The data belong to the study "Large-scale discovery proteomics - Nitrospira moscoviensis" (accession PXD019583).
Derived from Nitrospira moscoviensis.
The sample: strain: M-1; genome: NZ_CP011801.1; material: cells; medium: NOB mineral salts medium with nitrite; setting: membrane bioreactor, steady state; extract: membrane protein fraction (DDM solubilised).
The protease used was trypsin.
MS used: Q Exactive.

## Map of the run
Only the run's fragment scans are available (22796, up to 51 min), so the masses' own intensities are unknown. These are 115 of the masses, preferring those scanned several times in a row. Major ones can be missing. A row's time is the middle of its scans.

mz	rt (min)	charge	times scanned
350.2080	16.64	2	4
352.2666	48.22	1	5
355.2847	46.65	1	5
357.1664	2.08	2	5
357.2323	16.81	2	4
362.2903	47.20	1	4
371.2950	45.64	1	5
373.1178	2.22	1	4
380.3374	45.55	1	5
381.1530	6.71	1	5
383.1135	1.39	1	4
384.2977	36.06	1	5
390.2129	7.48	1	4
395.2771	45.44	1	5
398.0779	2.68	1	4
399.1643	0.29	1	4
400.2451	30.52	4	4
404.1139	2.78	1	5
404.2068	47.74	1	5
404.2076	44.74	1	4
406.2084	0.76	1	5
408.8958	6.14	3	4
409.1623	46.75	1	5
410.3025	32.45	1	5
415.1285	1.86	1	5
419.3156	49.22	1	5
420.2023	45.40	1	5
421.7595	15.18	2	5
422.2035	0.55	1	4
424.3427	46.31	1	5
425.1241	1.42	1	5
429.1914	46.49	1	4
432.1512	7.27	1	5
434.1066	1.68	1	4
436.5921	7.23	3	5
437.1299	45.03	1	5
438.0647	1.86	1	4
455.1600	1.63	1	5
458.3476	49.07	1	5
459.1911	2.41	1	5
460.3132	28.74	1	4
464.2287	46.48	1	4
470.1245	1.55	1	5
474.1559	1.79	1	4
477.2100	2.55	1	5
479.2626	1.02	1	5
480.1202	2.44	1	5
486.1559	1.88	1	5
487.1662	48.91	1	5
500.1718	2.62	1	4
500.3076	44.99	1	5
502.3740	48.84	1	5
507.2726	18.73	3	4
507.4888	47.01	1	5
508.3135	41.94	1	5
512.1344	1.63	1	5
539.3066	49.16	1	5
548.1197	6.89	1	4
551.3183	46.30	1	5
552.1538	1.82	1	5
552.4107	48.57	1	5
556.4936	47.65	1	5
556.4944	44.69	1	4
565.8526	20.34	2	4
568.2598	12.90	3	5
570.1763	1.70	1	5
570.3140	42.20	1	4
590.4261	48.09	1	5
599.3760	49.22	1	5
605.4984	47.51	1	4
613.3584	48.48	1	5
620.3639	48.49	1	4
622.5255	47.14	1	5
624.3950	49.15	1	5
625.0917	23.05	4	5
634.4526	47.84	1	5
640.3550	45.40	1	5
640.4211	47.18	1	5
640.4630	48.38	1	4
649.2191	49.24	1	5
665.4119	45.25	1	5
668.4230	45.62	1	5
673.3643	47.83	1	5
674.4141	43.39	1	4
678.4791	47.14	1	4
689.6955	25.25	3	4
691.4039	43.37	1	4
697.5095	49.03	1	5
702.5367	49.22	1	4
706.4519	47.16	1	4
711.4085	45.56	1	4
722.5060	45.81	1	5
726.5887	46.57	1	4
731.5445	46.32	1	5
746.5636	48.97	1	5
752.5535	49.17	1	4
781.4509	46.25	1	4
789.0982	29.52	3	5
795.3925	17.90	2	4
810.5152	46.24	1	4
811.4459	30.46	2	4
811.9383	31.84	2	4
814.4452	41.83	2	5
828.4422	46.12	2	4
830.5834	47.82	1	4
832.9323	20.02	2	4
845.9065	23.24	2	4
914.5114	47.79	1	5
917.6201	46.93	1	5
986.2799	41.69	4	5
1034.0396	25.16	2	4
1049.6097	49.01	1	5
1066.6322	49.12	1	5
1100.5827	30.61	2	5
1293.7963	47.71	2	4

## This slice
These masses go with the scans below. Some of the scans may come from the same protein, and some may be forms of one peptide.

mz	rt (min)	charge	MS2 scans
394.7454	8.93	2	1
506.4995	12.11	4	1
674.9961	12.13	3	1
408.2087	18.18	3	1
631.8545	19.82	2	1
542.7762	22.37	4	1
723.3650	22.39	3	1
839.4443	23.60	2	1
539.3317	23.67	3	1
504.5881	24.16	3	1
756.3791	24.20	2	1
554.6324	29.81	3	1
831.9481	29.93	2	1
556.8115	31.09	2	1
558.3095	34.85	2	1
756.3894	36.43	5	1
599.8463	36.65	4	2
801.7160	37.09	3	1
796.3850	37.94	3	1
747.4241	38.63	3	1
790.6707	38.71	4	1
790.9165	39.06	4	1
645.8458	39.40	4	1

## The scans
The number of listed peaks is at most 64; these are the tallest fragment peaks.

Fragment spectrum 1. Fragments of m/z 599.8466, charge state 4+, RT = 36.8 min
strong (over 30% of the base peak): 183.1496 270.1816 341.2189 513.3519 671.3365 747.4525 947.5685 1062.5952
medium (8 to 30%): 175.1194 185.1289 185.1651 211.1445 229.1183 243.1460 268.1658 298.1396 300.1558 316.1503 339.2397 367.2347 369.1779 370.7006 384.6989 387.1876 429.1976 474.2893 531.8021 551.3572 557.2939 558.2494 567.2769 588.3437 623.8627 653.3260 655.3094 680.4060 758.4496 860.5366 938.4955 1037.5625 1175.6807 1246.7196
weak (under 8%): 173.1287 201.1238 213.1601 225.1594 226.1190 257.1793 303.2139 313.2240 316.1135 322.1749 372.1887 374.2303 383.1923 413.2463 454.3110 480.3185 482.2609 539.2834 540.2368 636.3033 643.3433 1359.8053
Peptide call: NKEEGLPIGVIAIDSIFSPIKR, probability 0.99
Protein: DNA-directed RNA polymerase subunit alpha (rpoA, A0A0K2G9L2)
Fragment annotation: 173.1287 (int. SI-CO), 175.1194 (y1), 183.1496 (int. LP-CO), 185.1289 (int. IA), 185.1651 (int. VI-CO), 201.1238 (int. SI), 211.1445 (int. LP), 213.1601 (int. VI), 226.1190 (b2-NH3), 229.1183 (int. ID), 243.1460 (b2), 257.1793 (y4 2+), 268.1658 (int. GLP), 270.1816 (int. IGV), 298.1396 (int. IDS-H2O), 300.1558 (int. EGL), 303.2139 (y2), 316.1135 (int. EEG), 316.1503 (int. IDS), 339.2397 (int. PIK), 341.2189 (int. GVIA), 367.2347 (int. PIGV), 369.1779 (int. KEE-H2O), 372.1887 (b3), 374.2303 (y6 2+), 384.6989 (b7 2+), 387.1876 (int. KEE), 429.1976 (int. EEGL), 474.2893 (y8 2+), 480.3185 (int. PIGVI), 513.3519 (y4), 531.8021 (y9 2+), 540.2368 (b5-H2O), 551.3572 (int. PIGVIA), 558.2494 (b5), 588.3437 (y10 2+), 623.8627 (y11 2+), 643.3433 (a6), 653.3260 (b6-H2O), 671.3365 (b6), 680.4060 (y12 2+), 747.4525 (y6), 758.4496 (y14 2+), 860.5366 (y7), 938.4955 (b9), 947.5685 (y8), 1037.5625 (b10), 1062.5952 (y9), 1175.6807 (y10), 1246.7196 (y11), 1359.8053 (y12)

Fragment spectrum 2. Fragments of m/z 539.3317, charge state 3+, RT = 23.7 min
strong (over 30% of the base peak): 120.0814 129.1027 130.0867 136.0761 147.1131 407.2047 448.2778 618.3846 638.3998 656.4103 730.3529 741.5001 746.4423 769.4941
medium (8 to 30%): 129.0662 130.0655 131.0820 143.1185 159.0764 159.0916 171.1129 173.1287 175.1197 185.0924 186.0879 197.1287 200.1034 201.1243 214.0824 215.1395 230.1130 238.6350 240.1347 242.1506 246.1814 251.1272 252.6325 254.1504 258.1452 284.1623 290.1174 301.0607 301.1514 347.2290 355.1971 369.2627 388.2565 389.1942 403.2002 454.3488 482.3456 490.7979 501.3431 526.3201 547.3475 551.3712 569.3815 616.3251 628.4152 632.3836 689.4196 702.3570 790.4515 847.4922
Peptide call: RVLLSSLTGAAVTTVK, probability 0.99
Protein: DNA-directed RNA polymerase subunit alpha (rpoA, A0A0K2G9L2)
Fragment annotation: 129.0662 (int. GA), 129.1027 (y1-H2O), 130.0867 (y1-NH3), 131.0820 (int. TG-CO), 143.1185 (int. AV-CO), 147.1131 (y1), 159.0764 (int. TG), 171.1129 (int. AV), 173.1287 (int. LS-CO), 197.1287 (int. LT-H2O), 200.1034 (int. GAA), 201.1243 (int. LS), 215.1395 (int. LT), 230.1130 (int. TGA), 242.1506 (int. AAV), 246.1814 (y2), 301.1514 (int. TGAA), 347.2290 (y3), 369.2627 (b3), 448.2778 (y4), 454.3488 (a4), 482.3456 (b4), 490.7979 (b10-H2O 2+), 526.3201 (b11-H2O 2+), 547.3475 (y5), 551.3712 (b5-H2O), 569.3815 (b5), 618.3846 (y6), 628.4152 (a6), 638.3998 (b6-H2O), 656.4103 (b6), 689.4196 (y7), 741.5001 (a7), 746.4423 (y8), 769.4941 (b7), 847.4922 (y9)
Looks chimeric with: RYSPPEVSAMILQK [z=3] - 388.2565 (y3), 407.2047 (b3), 501.3431 (y4), 632.3836 (y5), 730.3529 (b6), 790.4515 (y7)

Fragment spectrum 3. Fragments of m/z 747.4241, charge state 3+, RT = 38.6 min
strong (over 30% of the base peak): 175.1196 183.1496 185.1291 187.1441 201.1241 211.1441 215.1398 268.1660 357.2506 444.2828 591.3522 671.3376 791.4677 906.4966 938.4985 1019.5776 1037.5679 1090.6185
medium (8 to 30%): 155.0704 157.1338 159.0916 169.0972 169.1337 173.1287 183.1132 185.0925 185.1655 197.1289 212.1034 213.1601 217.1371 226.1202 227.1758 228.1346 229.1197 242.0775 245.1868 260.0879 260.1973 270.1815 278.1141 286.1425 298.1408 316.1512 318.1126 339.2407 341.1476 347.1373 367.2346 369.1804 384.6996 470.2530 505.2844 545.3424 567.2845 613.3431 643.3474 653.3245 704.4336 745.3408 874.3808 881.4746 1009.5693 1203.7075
Against scan 1, this peptide measures about 156.11 Da lighter. Recurring here: scan 1's b6, b7 2+, b9 and b10. Moved by the same mass: that scan's y4 to 357.2506 (y3 here), y6 to 591.3522 (y5 here), y7 to 704.4336 (y6 here), y8 to 791.4677 (y7 here), y9 to 906.4966 (y8 here).
Peptide call: NKEEGLPIGVIAIDSIFSPIK, probability 0.99
Protein: DNA-directed RNA polymerase subunit alpha (rpoA, A0A0K2G9L2)
Fragment annotation: 157.1338 (int. IA-CO), 173.1287 (int. SI-CO), 183.1132 (int. SI-H2O), 183.1496 (int. LP-CO), 185.0925 (int. SP), 185.1291 (int. IA), 185.1655 (int. VI-CO), 201.1241 (int. SI), 211.1441 (int. LP), 213.1601 (int. VI), 226.1202 (b2-NH3), 229.1197 (int. ID), 260.1973 (y2), 268.1660 (int. GLP), 270.1815 (int. IGV), 298.1408 (int. IDS-H2O), 316.1512 (int. IDS), 339.2407 (y3-H2O), 357.2506 (y3), 367.2346 (int. PIGV), 384.6996 (b7 2+), 444.2828 (y4), 591.3522 (y5), 643.3474 (a6), 653.3245 (b6-H2O), 671.3376 (b6), 704.4336 (y6), 791.4677 (y7), 881.4746 (b8), 906.4966 (y8), 938.4985 (b9), 1009.5693 (a10), 1019.5776 (y9), 1037.5679 (b10), 1090.6185 (y10), 1203.7075 (y11)

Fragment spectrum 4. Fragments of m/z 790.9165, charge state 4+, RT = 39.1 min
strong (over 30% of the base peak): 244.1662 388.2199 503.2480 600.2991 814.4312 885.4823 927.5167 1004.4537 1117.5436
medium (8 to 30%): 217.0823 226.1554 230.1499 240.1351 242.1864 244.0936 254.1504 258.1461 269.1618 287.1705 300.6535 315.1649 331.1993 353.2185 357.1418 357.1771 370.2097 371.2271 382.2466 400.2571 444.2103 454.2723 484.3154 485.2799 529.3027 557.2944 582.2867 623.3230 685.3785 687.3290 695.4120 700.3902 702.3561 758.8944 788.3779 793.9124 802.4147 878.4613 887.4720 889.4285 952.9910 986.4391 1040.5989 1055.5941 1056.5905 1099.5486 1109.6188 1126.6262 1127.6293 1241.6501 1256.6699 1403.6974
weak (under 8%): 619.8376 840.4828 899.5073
Peptide call: SLNEIKEILSEMGLSLGTKIDTTSPN[+0.9840]GSPK, probability 0.99
Protein: DNA-directed RNA polymerase subunit alpha (rpoA, A0A0K2G9L2)
Fragment annotation: 217.0823 (int. SE), 226.1554 (y2-H2O), 230.1499 (int. TK), 240.1351 (int. KE-H2O), 242.1864 (int. IK), 244.0936 (int. NE), 244.1662 (y2), 258.1461 (int. KE), 287.1705 (a3), 300.6535 (y6 2+), 315.1649 (b3), 331.1993 (y3), 353.2185 (int. EIK-H2O), 357.1418 (int. SPN[+0.9840]G), 357.1771 (int. LNE), 370.2097 (y4-H2O), 371.2271 (int. EIK), 388.2199 (y4), 400.2571 (int. LGTK), 444.2103 (b4), 484.3154 (int. IKEI), 503.2480 (y5), 529.3027 (a5), 557.2944 (b5), 582.2867 (y6-H2O), 600.2991 (y6), 619.8376 (b11-H2O 2+), 623.3230 (y12 2+), 687.3290 (y7), 702.3561 (y14 2+), 758.8944 (y15 2+), 788.3779 (y8), 802.4147 (y16 2+), 814.4312 (b7), 878.4613 (y18-H2O 2+), 887.4720 (y18 2+), 889.4285 (y9), 927.5167 (b8), 952.9910 (y19 2+), 986.4391 (y10-H2O), 1004.4537 (y10), 1040.5989 (b9), 1109.6188 (b10-H2O), 1117.5436 (y11), 1127.6293 (b10), 1256.6699 (b11), 1403.6974 (y14)

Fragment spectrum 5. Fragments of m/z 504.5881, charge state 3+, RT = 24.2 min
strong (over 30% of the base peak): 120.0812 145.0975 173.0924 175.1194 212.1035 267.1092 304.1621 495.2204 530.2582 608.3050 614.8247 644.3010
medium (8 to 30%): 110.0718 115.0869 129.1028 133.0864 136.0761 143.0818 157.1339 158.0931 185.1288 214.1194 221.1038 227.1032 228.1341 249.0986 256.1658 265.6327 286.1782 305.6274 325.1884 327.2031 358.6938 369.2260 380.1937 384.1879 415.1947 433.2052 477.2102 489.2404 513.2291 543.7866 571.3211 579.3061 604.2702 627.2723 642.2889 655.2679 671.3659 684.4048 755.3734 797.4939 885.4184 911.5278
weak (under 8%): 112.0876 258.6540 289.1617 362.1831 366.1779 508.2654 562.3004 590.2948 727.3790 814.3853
Peptide call: EHIDIFINPEER, probability 0.99
Protein: DNA-directed RNA polymerase subunit alpha (rpoA, A0A0K2G9L2)
Fragment annotation: 110.0718 (imm. H), 112.0876 (imm. R-NH3), 120.0812 (imm. F), 158.0931 (y1-NH3), 175.1194 (y1), 212.1035 (int. NP), 227.1032 (int. PE), 228.1341 (int. IN), 249.0986 (b2-H2O), 265.6327 (y4 2+), 267.1092 (b2), 304.1621 (y2), 325.1884 (int. INP), 362.1831 (b3-H2O), 366.1779 (int. HID), 380.1937 (b3), 415.1947 (y3-H2O), 433.2052 (y3), 477.2102 (b4-H2O), 495.2204 (b4), 513.2291 (y4-NH3), 530.2582 (y4), 590.2948 (b5-H2O), 608.3050 (b5), 627.2723 (y5-NH3), 644.3010 (y5), 727.3790 (a6), 755.3734 (b6)

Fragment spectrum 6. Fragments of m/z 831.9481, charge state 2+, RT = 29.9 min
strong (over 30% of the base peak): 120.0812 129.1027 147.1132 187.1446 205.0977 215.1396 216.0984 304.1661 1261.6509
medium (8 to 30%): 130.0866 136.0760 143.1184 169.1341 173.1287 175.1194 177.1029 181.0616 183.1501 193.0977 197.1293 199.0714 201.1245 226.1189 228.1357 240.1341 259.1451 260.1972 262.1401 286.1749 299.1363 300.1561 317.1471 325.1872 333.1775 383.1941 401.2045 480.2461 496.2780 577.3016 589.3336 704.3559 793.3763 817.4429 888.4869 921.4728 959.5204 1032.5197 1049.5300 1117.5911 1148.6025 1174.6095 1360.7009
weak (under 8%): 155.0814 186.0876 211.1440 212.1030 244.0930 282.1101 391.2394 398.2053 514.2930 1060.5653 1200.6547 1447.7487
Peptide call: TIADLVQKSEGEMLK via the M+1 peak, probability 0.99
Protein: DNA-directed RNA polymerase subunit alpha (rpoA, A0A0K2G9L2)
Fragment annotation: 129.1027 (y1-H2O), 130.0866 (y1-NH3), 147.1132 (y1), 187.1446 (a2), 197.1293 (b2-H2O), 215.1396 (b2), 260.1972 (y2), 286.1749 (b3), 300.1561 (int. IAD), 383.1941 (b4-H2O), 391.2394 (y3), 401.2045 (b4), 496.2780 (b5-H2O), 514.2930 (b5), 577.3016 (y5), 793.3763 (y7), 921.4728 (y8), 1049.5300 (y9), 1148.6025 (y10), 1447.7487 (y13)

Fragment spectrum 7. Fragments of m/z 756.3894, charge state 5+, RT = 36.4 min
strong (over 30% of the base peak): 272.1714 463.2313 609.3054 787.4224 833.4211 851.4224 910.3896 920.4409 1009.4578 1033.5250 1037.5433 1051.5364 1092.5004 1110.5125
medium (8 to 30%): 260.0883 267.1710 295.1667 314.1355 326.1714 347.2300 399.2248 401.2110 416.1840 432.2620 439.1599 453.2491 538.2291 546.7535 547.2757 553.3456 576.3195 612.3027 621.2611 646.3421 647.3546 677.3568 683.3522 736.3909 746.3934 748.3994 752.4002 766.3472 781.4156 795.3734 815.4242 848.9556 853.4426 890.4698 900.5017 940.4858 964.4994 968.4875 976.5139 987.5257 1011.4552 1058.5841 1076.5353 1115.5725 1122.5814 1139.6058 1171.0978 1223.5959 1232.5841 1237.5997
Peptide call: GSDIVHDADVTILTPDLHIATLDKDASLDIEM[+15.9949]TVK, probability 0.90
Protein: DNA-directed RNA polymerase subunit alpha (rpoA, A0A0K2G9L2)
Fragment annotation: 260.0883 (b3), 314.1355 (int. TPD), 326.1714 (int. PDL), 347.2300 (y3), 439.1599 (int. HDAD), 463.2313 (int. PDLH), 546.7535 (b11-H2O 2+), 576.3195 (int. PDLHI), 609.3054 (b6), 612.3027 (b12 2+), 647.3546 (int. PDLHIA), 683.3522 (y12 2+), 736.3909 (y6), 787.4224 (y7-CH4SO), 795.3734 (b8), 833.4211 (y7-H2O), 851.4224 (y7), 900.5017 (y8-CH4SO), 910.3896 (b9), 964.4994 (y8), 976.5139 (b28 3+), 1009.4578 (b10), 1033.5250 (y9-H2O), 1051.5364 (y9), 1092.5004 (b11-H2O), 1110.5125 (b11), 1122.5814 (y10), 1171.0978 (y21 2+), 1223.5959 (b12), 1237.5997 (y11)

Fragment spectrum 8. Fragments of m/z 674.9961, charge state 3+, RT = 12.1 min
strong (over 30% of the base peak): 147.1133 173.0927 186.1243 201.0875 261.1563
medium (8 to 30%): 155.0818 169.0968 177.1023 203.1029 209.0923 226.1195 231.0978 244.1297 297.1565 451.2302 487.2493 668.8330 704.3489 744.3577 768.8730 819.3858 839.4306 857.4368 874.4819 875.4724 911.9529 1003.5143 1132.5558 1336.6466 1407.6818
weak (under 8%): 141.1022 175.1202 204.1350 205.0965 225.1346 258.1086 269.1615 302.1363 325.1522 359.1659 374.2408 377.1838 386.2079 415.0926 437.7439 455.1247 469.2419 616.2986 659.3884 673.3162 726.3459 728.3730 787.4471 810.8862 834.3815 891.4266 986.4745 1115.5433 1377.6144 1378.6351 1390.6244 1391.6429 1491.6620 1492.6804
Peptide call: AEGKTEAGFEESQREINK, probability 0.99
Protein: DNA-directed RNA polymerase subunit alpha (rpoA, A0A0K2G9L2)
Fragment annotation: 147.1133 (y1), 173.0927 (a2), 177.1023 (int. GF-CO), 186.1243 (int. GK), 201.0875 (b2), 203.1029 (int. TE-CO), 205.0965 (int. GF), 231.0978 (int. TE), 244.1297 (b5 2+), 258.1086 (b3), 261.1563 (y2), 302.1363 (int. TEA), 374.2408 (y3), 386.2079 (b4), 437.7439 (y7 2+), 469.2419 (b5-H2O), 487.2493 (b5), 616.2986 (b6), 659.3884 (y5), 668.8330 (y11 2+), 704.3489 (y12 2+), 726.3459 (b8-H2O), 744.3577 (b8), 768.8730 (y13 2+), 787.4471 (y6), 810.8862 (y14-NH3 2+), 819.3858 (y14 2+), 857.4368 (y7-NH3), 874.4819 (y7), 891.4266 (b9), 911.9529 (y16 2+), 986.4745 (y8-NH3), 1003.5143 (y8), 1115.5433 (y9-NH3), 1132.5558 (y9), 1336.6466 (y11), 1407.6818 (y12)

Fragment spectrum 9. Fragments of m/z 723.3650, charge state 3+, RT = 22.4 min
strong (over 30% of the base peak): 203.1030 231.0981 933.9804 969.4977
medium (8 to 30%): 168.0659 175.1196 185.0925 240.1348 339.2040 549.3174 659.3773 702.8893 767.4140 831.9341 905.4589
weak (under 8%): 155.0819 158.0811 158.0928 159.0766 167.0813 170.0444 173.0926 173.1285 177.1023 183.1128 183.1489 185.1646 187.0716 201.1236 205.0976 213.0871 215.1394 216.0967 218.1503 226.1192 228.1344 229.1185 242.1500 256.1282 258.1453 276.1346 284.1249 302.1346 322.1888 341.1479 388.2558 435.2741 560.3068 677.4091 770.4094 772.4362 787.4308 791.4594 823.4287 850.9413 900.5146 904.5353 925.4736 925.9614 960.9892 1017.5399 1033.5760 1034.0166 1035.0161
Peptide call: TEAGFEESQREINKNLFR, probability 0.99
Protein: DNA-directed RNA polymerase subunit alpha (rpoA, A0A0K2G9L2)
Fragment annotation: 158.0928 (y1-NH3), 175.1196 (y1), 177.1023 (int. GF-CO), 203.1030 (a2), 205.0976 (int. GF), 213.0871 (b2-H2O), 216.0967 (int. SQ), 228.1344 (int. IN), 231.0981 (b2), 276.1346 (int. AGF), 284.1249 (b3-H2O), 302.1346 (b3), 322.1888 (y2), 339.2040 (y5 2+), 341.1479 (b4-H2O), 435.2741 (y3), 549.3174 (y4), 659.3773 (y10 2+), 677.4091 (y5), 702.8893 (y11 2+), 767.4140 (y12 2+), 791.4594 (y6), 823.4287 (y13-NH3 2+), 831.9341 (y13 2+), 904.5353 (y7), 905.4589 (y14 2+), 925.4736 (y15-NH3 2+), 933.9804 (y15 2+), 960.9892 (y16-NH3 2+), 969.4977 (y16 2+), 1033.5760 (y8), 1034.0166 (y17 2+)

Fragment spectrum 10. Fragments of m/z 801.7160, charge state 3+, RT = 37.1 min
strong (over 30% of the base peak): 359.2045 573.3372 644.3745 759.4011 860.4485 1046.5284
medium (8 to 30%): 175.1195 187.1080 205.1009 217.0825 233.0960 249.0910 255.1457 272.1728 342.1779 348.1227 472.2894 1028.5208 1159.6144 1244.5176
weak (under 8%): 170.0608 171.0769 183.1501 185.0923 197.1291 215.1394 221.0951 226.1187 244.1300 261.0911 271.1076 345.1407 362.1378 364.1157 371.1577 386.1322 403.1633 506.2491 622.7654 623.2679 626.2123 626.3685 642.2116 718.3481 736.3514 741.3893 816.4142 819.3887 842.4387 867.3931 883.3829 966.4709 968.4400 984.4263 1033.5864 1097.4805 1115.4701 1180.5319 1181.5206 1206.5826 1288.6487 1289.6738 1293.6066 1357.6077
Peptide call: MTDYDKLTM[+15.9949]EIWTDATISPR, probability 0.95
Protein: DNA-directed RNA polymerase subunit alpha (rpoA, A0A0K2G9L2)
Fragment annotation: 175.1195 (y1), 185.0923 (int. SP), 197.1291 (int. LT-H2O), 205.1009 (a2), 215.1394 (int. LT), 217.0825 (int. TD), 221.0951 (int. TM[+15.9949]-CO), 233.0960 (b2), 244.1300 (int. DK), 249.0910 (int. TM[+15.9949]), 255.1457 (y2-NH3), 272.1728 (y2), 342.1779 (y3-NH3), 348.1227 (b3), 359.2045 (y3), 403.1633 (int. WTD), 472.2894 (y4), 573.3372 (y5), 622.7654 (b10 2+), 623.2679 (b10 2+ 13C), 626.2123 (b5), 626.3685 (y6-H2O), 644.3745 (y6), 718.3481 (y12 2+), 741.3893 (y7-H2O), 759.4011 (y7), 816.4142 (y14-H2O 2+), 842.4387 (y8-H2O), 860.4485 (y8), 867.3931 (b7), 968.4400 (b8), 1046.5284 (y9), 1115.4701 (b9), 1159.6144 (y10), 1244.5176 (b10), 1288.6487 (y11), 1293.6066 (b11-CH4SO), 1357.6077 (b11)

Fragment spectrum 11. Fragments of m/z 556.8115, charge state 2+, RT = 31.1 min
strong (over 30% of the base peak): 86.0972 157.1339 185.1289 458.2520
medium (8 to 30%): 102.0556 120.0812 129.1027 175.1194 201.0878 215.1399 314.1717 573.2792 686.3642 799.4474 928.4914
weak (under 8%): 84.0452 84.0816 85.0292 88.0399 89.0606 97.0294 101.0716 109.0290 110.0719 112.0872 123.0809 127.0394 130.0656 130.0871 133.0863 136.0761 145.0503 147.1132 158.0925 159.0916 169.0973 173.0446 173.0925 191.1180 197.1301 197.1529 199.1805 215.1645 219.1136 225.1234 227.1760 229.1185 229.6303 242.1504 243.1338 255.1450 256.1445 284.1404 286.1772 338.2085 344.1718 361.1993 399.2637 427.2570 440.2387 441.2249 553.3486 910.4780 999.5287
Peptide call: LAELLDPWR, probability 0.99
Protein: Fumarate hydratase class II (fumC, A0A0K2GC26)
Fragment annotation: 84.0452 (imm. E-H2O), 86.0972 (imm. L/I), 88.0399 (imm. D), 102.0556 (imm. E), 112.0872 (imm. R-NH3), 157.1339 (a2), 158.0925 (y1-NH3), 159.0916 (imm. W), 173.0925 (int. AE-CO), 175.1194 (y1), 185.1289 (b2), 199.1805 (int. LL-CO), 201.0878 (int. AE), 215.1399 (int. EL-CO), 225.1234 (int. EL-H2O), 227.1760 (int. LL), 229.1185 (int. LD), 243.1338 (int. EL), 256.1445 (int. PW-CO), 284.1404 (int. PW), 286.1772 (a3), 314.1717 (b3), 344.1718 (y2-NH3), 361.1993 (y2), 399.2637 (a4), 427.2570 (b4), 440.2387 (y3-H2O), 441.2249 (y3-NH3), 458.2520 (y3), 573.2792 (y4), 686.3642 (y5), 799.4474 (y6), 910.4780 (y7-H2O), 928.4914 (y7), 999.5287 (y8)

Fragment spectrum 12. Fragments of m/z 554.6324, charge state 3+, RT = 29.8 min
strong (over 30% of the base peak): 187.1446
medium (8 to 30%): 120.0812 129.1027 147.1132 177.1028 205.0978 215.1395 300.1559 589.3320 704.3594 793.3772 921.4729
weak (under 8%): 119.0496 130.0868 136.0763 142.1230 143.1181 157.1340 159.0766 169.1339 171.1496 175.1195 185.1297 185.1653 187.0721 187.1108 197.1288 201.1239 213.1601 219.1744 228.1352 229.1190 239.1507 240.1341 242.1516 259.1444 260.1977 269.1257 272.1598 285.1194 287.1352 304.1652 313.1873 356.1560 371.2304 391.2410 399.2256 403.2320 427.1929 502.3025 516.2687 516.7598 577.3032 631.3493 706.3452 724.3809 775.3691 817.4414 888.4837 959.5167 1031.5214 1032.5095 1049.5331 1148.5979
Peptide call: TIADLVQKSEGEMLK, probability 0.99
Protein: DNA-directed RNA polymerase subunit alpha (rpoA, A0A0K2G9L2)
Fragment annotation: 129.1027 (y1-H2O), 130.0868 (y1-NH3), 147.1132 (y1), 157.1340 (int. IA-CO), 159.0766 (int. AD-CO), 185.1297 (int. IA), 185.1653 (int. LV-CO), 187.0721 (int. AD), 187.1446 (a2), 197.1288 (b2-H2O), 201.1239 (int. DL-CO), 213.1601 (int. LV), 215.1395 (b2), 228.1352 (int. VQ), 229.1190 (int. DL), 260.1977 (y2), 300.1559 (int. IAD), 391.2410 (y3), 399.2256 (int. ADLV), 516.2687 (y9-H2O 2+), 516.7598 (y9-NH3 2+), 577.3032 (y5), 631.3493 (y11 2+), 706.3452 (y6), 724.3809 (y13 2+), 775.3691 (y7-H2O), 793.3772 (y7), 921.4729 (y8), 1031.5214 (y9-H2O), 1032.5095 (y9-NH3), 1049.5331 (y9), 1148.5979 (y10)

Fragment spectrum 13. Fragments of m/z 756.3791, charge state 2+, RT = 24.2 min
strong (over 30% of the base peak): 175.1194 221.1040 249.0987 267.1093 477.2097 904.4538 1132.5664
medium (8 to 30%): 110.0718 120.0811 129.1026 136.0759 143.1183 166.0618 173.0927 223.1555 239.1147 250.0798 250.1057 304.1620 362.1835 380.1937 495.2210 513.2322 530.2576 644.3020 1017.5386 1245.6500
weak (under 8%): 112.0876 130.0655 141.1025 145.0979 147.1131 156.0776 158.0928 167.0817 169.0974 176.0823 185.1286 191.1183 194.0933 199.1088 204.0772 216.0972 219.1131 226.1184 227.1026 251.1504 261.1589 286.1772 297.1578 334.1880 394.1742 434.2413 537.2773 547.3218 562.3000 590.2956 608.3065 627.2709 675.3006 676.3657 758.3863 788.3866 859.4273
The same neutral mass as scan 5, in a different charge state and at about the same time. Shared peaks include that scan's b2, b3, b4, b5, y1, y2, y4 and y5.
Peptide call: EHIDIFINPEER, probability 0.99
Protein: DNA-directed RNA polymerase subunit alpha (rpoA, A0A0K2G9L2)
Fragment annotation: 110.0718 (imm. H), 112.0876 (imm. R-NH3), 120.0811 (imm. F), 158.0928 (y1-NH3), 175.1194 (y1), 199.1088 (int. PE-CO), 223.1555 (int. HI-CO), 227.1026 (int. PE), 239.1147 (a2), 249.0987 (b2-H2O), 251.1504 (int. HI), 261.1589 (int. IF), 267.1093 (b2), 304.1620 (y2), 362.1835 (b3-H2O), 380.1937 (b3), 477.2097 (b4-H2O), 495.2210 (b4), 513.2322 (y4-NH3), 530.2576 (y4), 590.2956 (b5-H2O), 608.3065 (b5), 627.2709 (y5-NH3), 644.3020 (y5), 904.4538 (y7), 1017.5386 (y8), 1132.5664 (y9), 1245.6500 (y10)

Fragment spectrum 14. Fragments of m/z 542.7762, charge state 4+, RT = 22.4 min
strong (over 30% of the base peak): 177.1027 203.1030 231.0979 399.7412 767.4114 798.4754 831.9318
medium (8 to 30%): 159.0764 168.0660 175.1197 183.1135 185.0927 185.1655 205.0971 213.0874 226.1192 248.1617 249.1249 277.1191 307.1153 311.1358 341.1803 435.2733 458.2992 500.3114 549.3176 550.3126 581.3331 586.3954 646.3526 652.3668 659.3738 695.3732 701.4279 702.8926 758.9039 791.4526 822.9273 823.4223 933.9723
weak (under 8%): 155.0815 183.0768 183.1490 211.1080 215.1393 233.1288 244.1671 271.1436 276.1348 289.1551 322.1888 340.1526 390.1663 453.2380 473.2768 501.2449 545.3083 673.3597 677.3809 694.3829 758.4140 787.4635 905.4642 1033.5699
The same neutral mass as scan 9, in a different charge state and at about the same time. Recurring here: scan 9's y6, y8, y10 2+, y11 2+, y12 2+, y13 2+, y14 2+ and y15 2+.
Peptide call: TEAGFEESQREINKNLFR, probability 0.99
Protein: DNA-directed RNA polymerase subunit alpha (rpoA, A0A0K2G9L2)
Fragment annotation: 175.1197 (y1), 177.1027 (int. GF-CO), 203.1030 (a2), 205.0971 (int. GF), 213.0874 (b2-H2O), 231.0979 (b2), 249.1249 (int. FE-CO), 276.1348 (int. AGF), 277.1191 (int. FE), 322.1888 (y2), 435.2733 (y3), 501.2449 (int. ESQR), 549.3176 (y4), 659.3738 (y10 2+), 694.3829 (y11-NH3 2+), 702.8926 (y11 2+), 758.4140 (y12-H2O 2+), 758.9039 (y12-NH3 2+), 767.4114 (y12 2+), 791.4526 (y6), 822.9273 (y13-H2O 2+), 823.4223 (y13-NH3 2+), 831.9318 (y13 2+), 905.4642 (y14 2+), 933.9723 (y15 2+), 1033.5699 (y8)

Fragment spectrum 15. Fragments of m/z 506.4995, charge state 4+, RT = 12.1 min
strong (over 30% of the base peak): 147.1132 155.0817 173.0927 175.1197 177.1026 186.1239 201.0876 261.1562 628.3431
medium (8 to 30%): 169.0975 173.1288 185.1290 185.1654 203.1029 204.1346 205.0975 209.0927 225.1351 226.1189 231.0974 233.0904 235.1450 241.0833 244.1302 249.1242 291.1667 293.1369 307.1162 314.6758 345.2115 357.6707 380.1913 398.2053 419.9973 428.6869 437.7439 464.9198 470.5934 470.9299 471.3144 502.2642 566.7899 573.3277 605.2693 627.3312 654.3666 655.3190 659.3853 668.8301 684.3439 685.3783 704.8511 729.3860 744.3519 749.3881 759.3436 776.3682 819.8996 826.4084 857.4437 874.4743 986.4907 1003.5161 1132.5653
Same neutral mass as scan 8, in a different charge state and at about the same time. The peaks in common include that scan's y1, y2, y5, y7, y7 2+, y8, y9 and y11 2+.
Peptide call: AEGKTEAGFEESQREINK, probability 0.99
Protein: DNA-directed RNA polymerase subunit alpha (rpoA, A0A0K2G9L2)
Fragment annotation: 147.1132 (y1), 173.0927 (a2), 201.0876 (b2), 244.1302 (b5 2+), 261.1562 (y2), 437.7439 (y7 2+), 502.2642 (y8 2+), 566.7899 (y9 2+), 659.3853 (y5), 668.8301 (y11 2+), 744.3519 (b8), 857.4437 (y7-NH3), 874.4743 (y7), 986.4907 (y8-NH3), 1003.5161 (y8), 1132.5653 (y9)

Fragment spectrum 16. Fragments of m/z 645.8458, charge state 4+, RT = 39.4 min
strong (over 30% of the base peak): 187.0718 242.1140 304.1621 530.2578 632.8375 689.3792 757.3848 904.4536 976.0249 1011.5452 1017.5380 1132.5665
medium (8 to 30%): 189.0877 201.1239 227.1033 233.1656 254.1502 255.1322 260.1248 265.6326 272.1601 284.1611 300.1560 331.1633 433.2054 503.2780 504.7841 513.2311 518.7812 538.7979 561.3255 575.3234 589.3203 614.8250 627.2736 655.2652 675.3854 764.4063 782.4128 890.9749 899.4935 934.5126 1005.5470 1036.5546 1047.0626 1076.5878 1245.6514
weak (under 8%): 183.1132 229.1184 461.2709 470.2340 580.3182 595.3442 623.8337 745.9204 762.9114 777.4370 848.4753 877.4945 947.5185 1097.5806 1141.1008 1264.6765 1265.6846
Relative to scan 13, the neutral mass is about 1068.61 Da heavier. Shared peaks include scan 13's y2, y4, y7, y8, y9 and y10.
Peptide call: DALSTAAGILREHIDIFINPEER, probability 0.99
Protein: DNA-directed RNA polymerase subunit alpha (rpoA, A0A0K2G9L2)
Fragment annotation: 183.1132 (int. LS-H2O), 187.0718 (b2), 189.0877 (int. ST), 201.1239 (int. LS), 227.1033 (int. PE), 229.1184 (int. ID), 242.1140 (int. STA-H2O), 260.1248 (int. STA), 265.6326 (y4 2+), 272.1601 (a3), 300.1560 (b3), 304.1621 (y2), 331.1633 (int. STAA), 433.2054 (y3), 513.2311 (y4-NH3), 530.2578 (y4), 627.2736 (y5-NH3), 757.3848 (y6), 782.4128 (b15 2+), 890.9749 (y14 2+), 904.4536 (y7), 947.5185 (y15 2+), 976.0249 (y16 2+), 1011.5452 (y17 2+), 1017.5380 (y8), 1047.0626 (y18 2+), 1097.5806 (y19 2+), 1132.5665 (y9), 1141.1008 (y20 2+), 1245.6514 (y10)

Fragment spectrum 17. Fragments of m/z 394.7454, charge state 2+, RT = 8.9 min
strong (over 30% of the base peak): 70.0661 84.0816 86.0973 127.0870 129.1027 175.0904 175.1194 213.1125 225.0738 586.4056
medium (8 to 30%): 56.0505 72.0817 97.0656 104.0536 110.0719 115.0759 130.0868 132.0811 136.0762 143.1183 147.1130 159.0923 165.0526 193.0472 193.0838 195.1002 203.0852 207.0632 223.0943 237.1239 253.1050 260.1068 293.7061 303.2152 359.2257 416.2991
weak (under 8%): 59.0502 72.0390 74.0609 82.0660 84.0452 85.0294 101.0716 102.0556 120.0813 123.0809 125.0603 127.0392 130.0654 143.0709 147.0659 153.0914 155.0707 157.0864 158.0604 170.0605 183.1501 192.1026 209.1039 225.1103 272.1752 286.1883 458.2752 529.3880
Peptide call: AMGLIKR, probability 0.99
Protein: Fumarate hydratase class II (fumC, A0A0K2GC26)
Fragment annotation: 84.0816 (imm. K-NH3), 86.0973 (imm. L/I), 104.0536 (imm. M), 175.0904 (a2), 175.1194 (y1), 203.0852 (b2), 260.1068 (b3), 286.1883 (y2-NH3), 293.7061 (y5 2+), 303.2152 (y2), 359.2257 (y6 2+), 416.2991 (y3), 529.3880 (y4), 586.4056 (y5)

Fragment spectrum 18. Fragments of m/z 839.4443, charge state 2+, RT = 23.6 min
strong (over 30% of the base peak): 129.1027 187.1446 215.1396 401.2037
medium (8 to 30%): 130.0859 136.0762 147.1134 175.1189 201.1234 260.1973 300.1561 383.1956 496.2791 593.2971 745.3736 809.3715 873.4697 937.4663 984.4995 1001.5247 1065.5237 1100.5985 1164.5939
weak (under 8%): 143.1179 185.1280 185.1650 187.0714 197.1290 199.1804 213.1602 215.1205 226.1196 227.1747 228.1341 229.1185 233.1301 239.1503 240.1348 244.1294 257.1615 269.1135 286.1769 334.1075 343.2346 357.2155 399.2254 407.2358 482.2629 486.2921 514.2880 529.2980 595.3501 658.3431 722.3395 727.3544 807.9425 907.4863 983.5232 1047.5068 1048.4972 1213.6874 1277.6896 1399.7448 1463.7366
Against scan 12, this peptide measures about 16.00 Da heavier. Recurring here: scan 12's b2, y1 and y2. Moved by the same mass: that scan's y3 to 407.2358, y5 to 593.2971, y6 to 722.3395, y7 to 809.3715, y8 to 937.4663.
Peptide call: TIADLVQKSEGEM[+15.9949]LK, probability 0.99
Protein: DNA-directed RNA polymerase subunit alpha (rpoA, A0A0K2G9L2)
Fragment annotation: 129.1027 (y1-H2O), 130.0859 (y1-NH3), 147.1134 (y1), 185.1280 (int. IA), 185.1650 (int. LV-CO), 187.0714 (int. AD), 187.1446 (a2), 197.1290 (b2-H2O), 201.1234 (int. DL-CO), 213.1602 (int. LV), 215.1396 (b2), 228.1341 (int. VQ), 229.1185 (int. DL), 257.1615 (int. QK), 260.1973 (y2), 286.1769 (b3), 300.1561 (int. IAD), 334.1075 (int. GEM[+15.9949]), 343.2346 (y3-CH4SO), 383.1956 (b4-H2O), 399.2254 (int. ADLV), 401.2037 (b4), 407.2358 (y3), 486.2921 (a5), 496.2791 (b5-H2O), 514.2880 (b5), 529.2980 (y5-CH4SO), 593.2971 (y5), 595.3501 (b6-H2O), 658.3431 (y6-CH4SO), 722.3395 (y6), 745.3736 (y7-CH4SO), 809.3715 (y7), 873.4697 (y8-CH4SO), 937.4663 (y8), 1001.5247 (y9-CH4SO), 1047.5068 (y9-H2O), 1048.4972 (y9-NH3), 1065.5237 (y9), 1100.5985 (y10-CH4SO), 1164.5939 (y10), 1213.6874 (y11-CH4SO), 1277.6896 (y11), 1399.7448 (y13-CH4SO), 1463.7366 (y13)

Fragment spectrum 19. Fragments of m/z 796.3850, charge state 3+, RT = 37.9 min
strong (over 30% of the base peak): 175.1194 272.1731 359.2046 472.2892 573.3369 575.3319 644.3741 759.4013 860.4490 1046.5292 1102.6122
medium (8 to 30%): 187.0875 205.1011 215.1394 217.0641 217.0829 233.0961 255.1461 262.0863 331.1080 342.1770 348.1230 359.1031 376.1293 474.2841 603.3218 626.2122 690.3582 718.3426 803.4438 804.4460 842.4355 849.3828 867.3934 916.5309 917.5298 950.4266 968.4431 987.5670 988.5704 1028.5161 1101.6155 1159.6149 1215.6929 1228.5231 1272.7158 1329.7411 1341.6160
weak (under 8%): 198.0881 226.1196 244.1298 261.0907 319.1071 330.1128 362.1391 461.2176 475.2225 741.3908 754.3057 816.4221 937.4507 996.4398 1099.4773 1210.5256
Against scan 10, this peptide measures about 15.99 Da lighter. Shared peaks include that scan's y3, y4, y5, y6, y7, y8, y9 and y10. Shifted by that mass: that scan's b9 to 1099.4773, b10 to 1228.5231, b11 to 1341.6160.
Peptide call: MTDYDKLTMEIWTDATISPR, probability 0.99
Protein: DNA-directed RNA polymerase subunit alpha (rpoA, A0A0K2G9L2)
Fragment annotation: 175.1194 (y1), 205.1011 (a2), 215.1394 (int. LT), 217.0829 (int. TD), 233.0961 (b2), 244.1298 (int. DK), 255.1461 (y2-NH3), 261.0907 (int. ME), 272.1731 (y2), 330.1128 (b3-H2O), 342.1770 (y3-NH3), 348.1230 (b3), 359.2046 (y3), 362.1391 (int. TME), 472.2892 (y4), 475.2225 (int. LTME), 573.3369 (y5), 626.2122 (b5), 644.3741 (y6), 741.3908 (y7-H2O), 754.3057 (b6), 759.4013 (y7), 842.4355 (y8-H2O), 849.3828 (b7-H2O), 860.4490 (y8), 867.3934 (b7), 950.4266 (b8-H2O), 968.4431 (b8), 1028.5161 (y9-H2O), 1046.5292 (y9), 1099.4773 (b9), 1159.6149 (y10), 1210.5256 (b10-H2O), 1228.5231 (b10), 1341.6160 (b11)
Looks chimeric with: M[+15.9949]NGGINALLDTWIR [z=2] - 262.0863 (b2), 319.1071 (b3), 376.1293 (b4), 474.2841 (y3), 575.3319 (y4), 690.3582 (y5), 803.4438 (y6), 916.5309 (y7), 987.5670 (y8)

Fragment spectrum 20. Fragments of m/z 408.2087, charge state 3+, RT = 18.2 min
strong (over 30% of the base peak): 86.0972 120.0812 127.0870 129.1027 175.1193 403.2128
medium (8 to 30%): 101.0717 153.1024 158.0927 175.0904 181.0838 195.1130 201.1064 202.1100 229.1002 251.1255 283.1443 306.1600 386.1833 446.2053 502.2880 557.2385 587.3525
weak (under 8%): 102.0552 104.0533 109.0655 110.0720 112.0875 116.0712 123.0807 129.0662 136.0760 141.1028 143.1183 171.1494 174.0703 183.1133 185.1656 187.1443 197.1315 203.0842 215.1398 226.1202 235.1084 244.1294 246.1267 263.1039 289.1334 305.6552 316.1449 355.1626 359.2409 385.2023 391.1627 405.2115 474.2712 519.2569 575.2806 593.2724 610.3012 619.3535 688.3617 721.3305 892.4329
Peptide call: AMKDFQVPMR, probability 0.99
Protein: DNA-directed RNA polymerase subunit alpha (rpoA, A0A0K2G9L2)
Fragment annotation: 101.0717 (imm. Q), 104.0533 (imm. M), 112.0875 (imm. R-NH3), 120.0812 (imm. F), 158.0927 (y1-NH3), 175.0904 (a2), 175.1193 (y1), 201.1064 (int. PM-CO), 202.1100 (y3 2+), 203.0842 (b2), 229.1002 (int. PM), 235.1084 (int. DF-CO), 244.1294 (int. KD), 263.1039 (int. DF), 289.1334 (y2-NH3), 306.1600 (y2), 385.2023 (y3-H2O), 386.1833 (y3-NH3), 391.1627 (int. DFQ), 403.2128 (y3), 446.2053 (b4), 502.2880 (y4), 519.2569 (int. KDFQ), 593.2724 (b5), 721.3305 (b6), 892.4329 (y7)

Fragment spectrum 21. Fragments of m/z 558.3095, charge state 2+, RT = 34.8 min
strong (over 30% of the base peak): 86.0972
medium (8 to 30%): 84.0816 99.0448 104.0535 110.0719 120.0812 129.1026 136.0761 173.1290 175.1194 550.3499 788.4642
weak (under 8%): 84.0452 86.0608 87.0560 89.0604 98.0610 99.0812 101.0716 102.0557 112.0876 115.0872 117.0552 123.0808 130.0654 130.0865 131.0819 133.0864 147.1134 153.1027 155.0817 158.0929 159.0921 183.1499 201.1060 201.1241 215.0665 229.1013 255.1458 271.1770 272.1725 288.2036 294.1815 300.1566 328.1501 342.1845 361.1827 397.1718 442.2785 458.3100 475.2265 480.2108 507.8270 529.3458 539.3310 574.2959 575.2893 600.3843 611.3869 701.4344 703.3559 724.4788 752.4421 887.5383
Peptide call: [+27.9949]-DALSTAAGILR, probability 0.85
Protein: DNA-directed RNA polymerase subunit alpha (rpoA, A0A0K2G9L2)
Fragment annotation: 86.0972 (imm. L/I), 112.0876 (imm. R-NH3), 158.0929 (y1-NH3), 173.1290 (int. LS-CO), 175.1194 (y1), 201.1241 (int. LS), 215.0665 (b2), 271.1770 (y2-NH3), 288.2036 (y2), 300.1566 (a3), 328.1501 (b3), 397.1718 (b4-H2O), 458.3100 (y4), 529.3458 (y5), 600.3843 (y6), 701.4344 (y7), 788.4642 (y8)

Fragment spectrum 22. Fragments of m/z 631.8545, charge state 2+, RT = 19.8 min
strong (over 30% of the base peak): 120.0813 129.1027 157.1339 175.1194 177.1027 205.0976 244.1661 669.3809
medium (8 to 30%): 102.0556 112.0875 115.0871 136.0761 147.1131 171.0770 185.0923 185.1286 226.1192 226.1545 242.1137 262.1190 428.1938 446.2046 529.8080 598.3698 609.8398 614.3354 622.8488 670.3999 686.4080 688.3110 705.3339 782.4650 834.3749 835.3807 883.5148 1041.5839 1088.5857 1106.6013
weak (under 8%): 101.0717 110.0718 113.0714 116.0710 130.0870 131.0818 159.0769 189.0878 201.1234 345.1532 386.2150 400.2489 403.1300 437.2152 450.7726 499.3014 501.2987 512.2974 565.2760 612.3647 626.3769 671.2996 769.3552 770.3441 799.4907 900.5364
Peptide call: GFGTTIGNALRR, probability 0.99
Protein: DNA-directed RNA polymerase subunit alpha (rpoA, A0A0K2G9L2)
Fragment annotation: 112.0875 (imm. R-NH3), 120.0813 (imm. F), 131.0818 (int. GT-CO), 157.1339 (int. AL-CO), 159.0769 (int. GT), 175.1194 (y1), 177.1027 (a2), 185.1286 (int. AL), 205.0976 (b2), 262.1190 (b3), 345.1532 (b4-H2O), 400.2489 (y7 2+), 446.2046 (b5-H2O), 450.7726 (y8 2+), 501.2987 (y9 2+), 529.8080 (y10 2+), 612.3647 (y5-NH3), 622.8488 (p-H2O 2+), 669.3809 (y6-NH3), 686.4080 (y6), 782.4650 (y7-NH3), 799.4907 (y7), 883.5148 (y8-NH3), 900.5364 (y8), 1041.5839 (y10-NH3), 1088.5857 (b11)

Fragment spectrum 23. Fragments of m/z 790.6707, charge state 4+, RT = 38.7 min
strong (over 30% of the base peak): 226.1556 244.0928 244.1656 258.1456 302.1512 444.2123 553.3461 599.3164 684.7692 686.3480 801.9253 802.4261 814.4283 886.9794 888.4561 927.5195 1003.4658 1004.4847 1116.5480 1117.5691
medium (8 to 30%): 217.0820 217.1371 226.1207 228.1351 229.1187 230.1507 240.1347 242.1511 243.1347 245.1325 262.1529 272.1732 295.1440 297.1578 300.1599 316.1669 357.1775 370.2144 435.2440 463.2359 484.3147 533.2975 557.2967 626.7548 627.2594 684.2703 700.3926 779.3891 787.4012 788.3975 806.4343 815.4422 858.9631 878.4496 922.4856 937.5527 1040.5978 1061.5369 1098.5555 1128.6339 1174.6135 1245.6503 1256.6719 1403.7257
Against scan 4, this peptide measures about 0.98 Da lighter. Shared peaks include scan 4's b4, b5, b7, b8, b9, b11 and y2. Moved by the same mass, divided by the ion's charge: that scan's y6 to 599.3164, y6 2+ to 300.1599, y7 to 686.3480, y8 to 787.4012, y9 to 888.4561.
Peptide call: SLNEIKEILSEMGLSLGTKIDTTSPNGSPK, probability 0.99
Protein: DNA-directed RNA polymerase subunit alpha (rpoA, A0A0K2G9L2)
Fragment annotation: 217.0820 (int. SE), 226.1556 (y2-H2O), 228.1351 (int. LN), 229.1187 (int. ID), 230.1507 (int. TK), 240.1347 (int. KE-H2O), 243.1347 (int. EI), 244.0928 (int. NE), 244.1656 (y2), 258.1456 (int. KE), 297.1578 (b3-H2O), 300.1599 (y6 2+), 302.1512 (int. MGL), 357.1775 (int. LNE), 370.2144 (y4-H2O), 444.2123 (b4), 484.3147 (int. IKEI), 557.2967 (b5), 599.3164 (y6), 686.3480 (y7), 787.4012 (y8), 788.3975 (y8 13C), 801.9253 (y16 2+), 802.4261 (y16 2+ 13C), 814.4283 (b7), 878.4496 (y18-NH3 2+), 886.9794 (y18 2+), 888.4561 (y9), 927.5195 (b8), 1003.4658 (y10), 1040.5978 (b9), 1098.5555 (y11-H2O), 1116.5480 (y11), 1256.6719 (b11)

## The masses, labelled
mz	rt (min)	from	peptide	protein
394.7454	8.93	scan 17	AMGLIKR	fumC
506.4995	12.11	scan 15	AEGKTEAGFEESQREINK	rpoA
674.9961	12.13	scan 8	AEGKTEAGFEESQREINK	rpoA
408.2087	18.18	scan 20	AMKDFQVPMR	rpoA
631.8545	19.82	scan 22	GFGTTIGNALRR	rpoA
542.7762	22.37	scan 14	TEAGFEESQREINKNLFR	rpoA
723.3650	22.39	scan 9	TEAGFEESQREINKNLFR	rpoA
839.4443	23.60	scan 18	TIADLVQKSEGEM[+15.9949]LK	rpoA
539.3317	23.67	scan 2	RVLLSSLTGAAVTTVK	rpoA
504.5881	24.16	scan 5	EHIDIFINPEER	rpoA
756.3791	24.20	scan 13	EHIDIFINPEER	rpoA
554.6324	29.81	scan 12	TIADLVQKSEGEMLK	rpoA
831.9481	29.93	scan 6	TIADLVQKSEGEMLK via the M+1 peak	rpoA
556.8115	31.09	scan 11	LAELLDPWR	fumC
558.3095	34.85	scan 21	[+27.9949]-DALSTAAGILR	rpoA
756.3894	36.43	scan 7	GSDIVHDADVTILTPDLHIATLDKDASLDIEM[+15.9949]TVK	rpoA
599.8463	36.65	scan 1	NKEEGLPIGVIAIDSIFSPIKR	rpoA
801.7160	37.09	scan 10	MTDYDKLTM[+15.9949]EIWTDATISPR	rpoA
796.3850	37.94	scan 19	MTDYDKLTMEIWTDATISPR	rpoA
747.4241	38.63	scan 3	NKEEGLPIGVIAIDSIFSPIK	rpoA
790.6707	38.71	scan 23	SLNEIKEILSEMGLSLGTKIDTTSPNGSPK	rpoA
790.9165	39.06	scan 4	SLNEIKEILSEMGLSLGTKIDTTSPN[+0.9840]GSPK	rpoA
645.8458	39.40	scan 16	DALSTAAGILREHIDIFINPEER	rpoA

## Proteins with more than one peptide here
- Scans 1, 2, 3, 4, 5, 6, 7, 8, 9, 10, 12, 13, 14, 15, 16, 18, 19, 20, 21, 22 and 23: 14 peptides of DNA-directed RNA polymerase subunit alpha (rpoA, A0A0K2G9L2). These scans cover residues 4-13, 36-62, 114-148, 159-180, 193-257, 279-293 and 301-330 of its 332 residues.
- Scans 11 and 17: 2 peptides of Fumarate hydratase class II (fumC, A0A0K2GC26). These scans cover residues 62-68 and 464-472 of its 485 residues.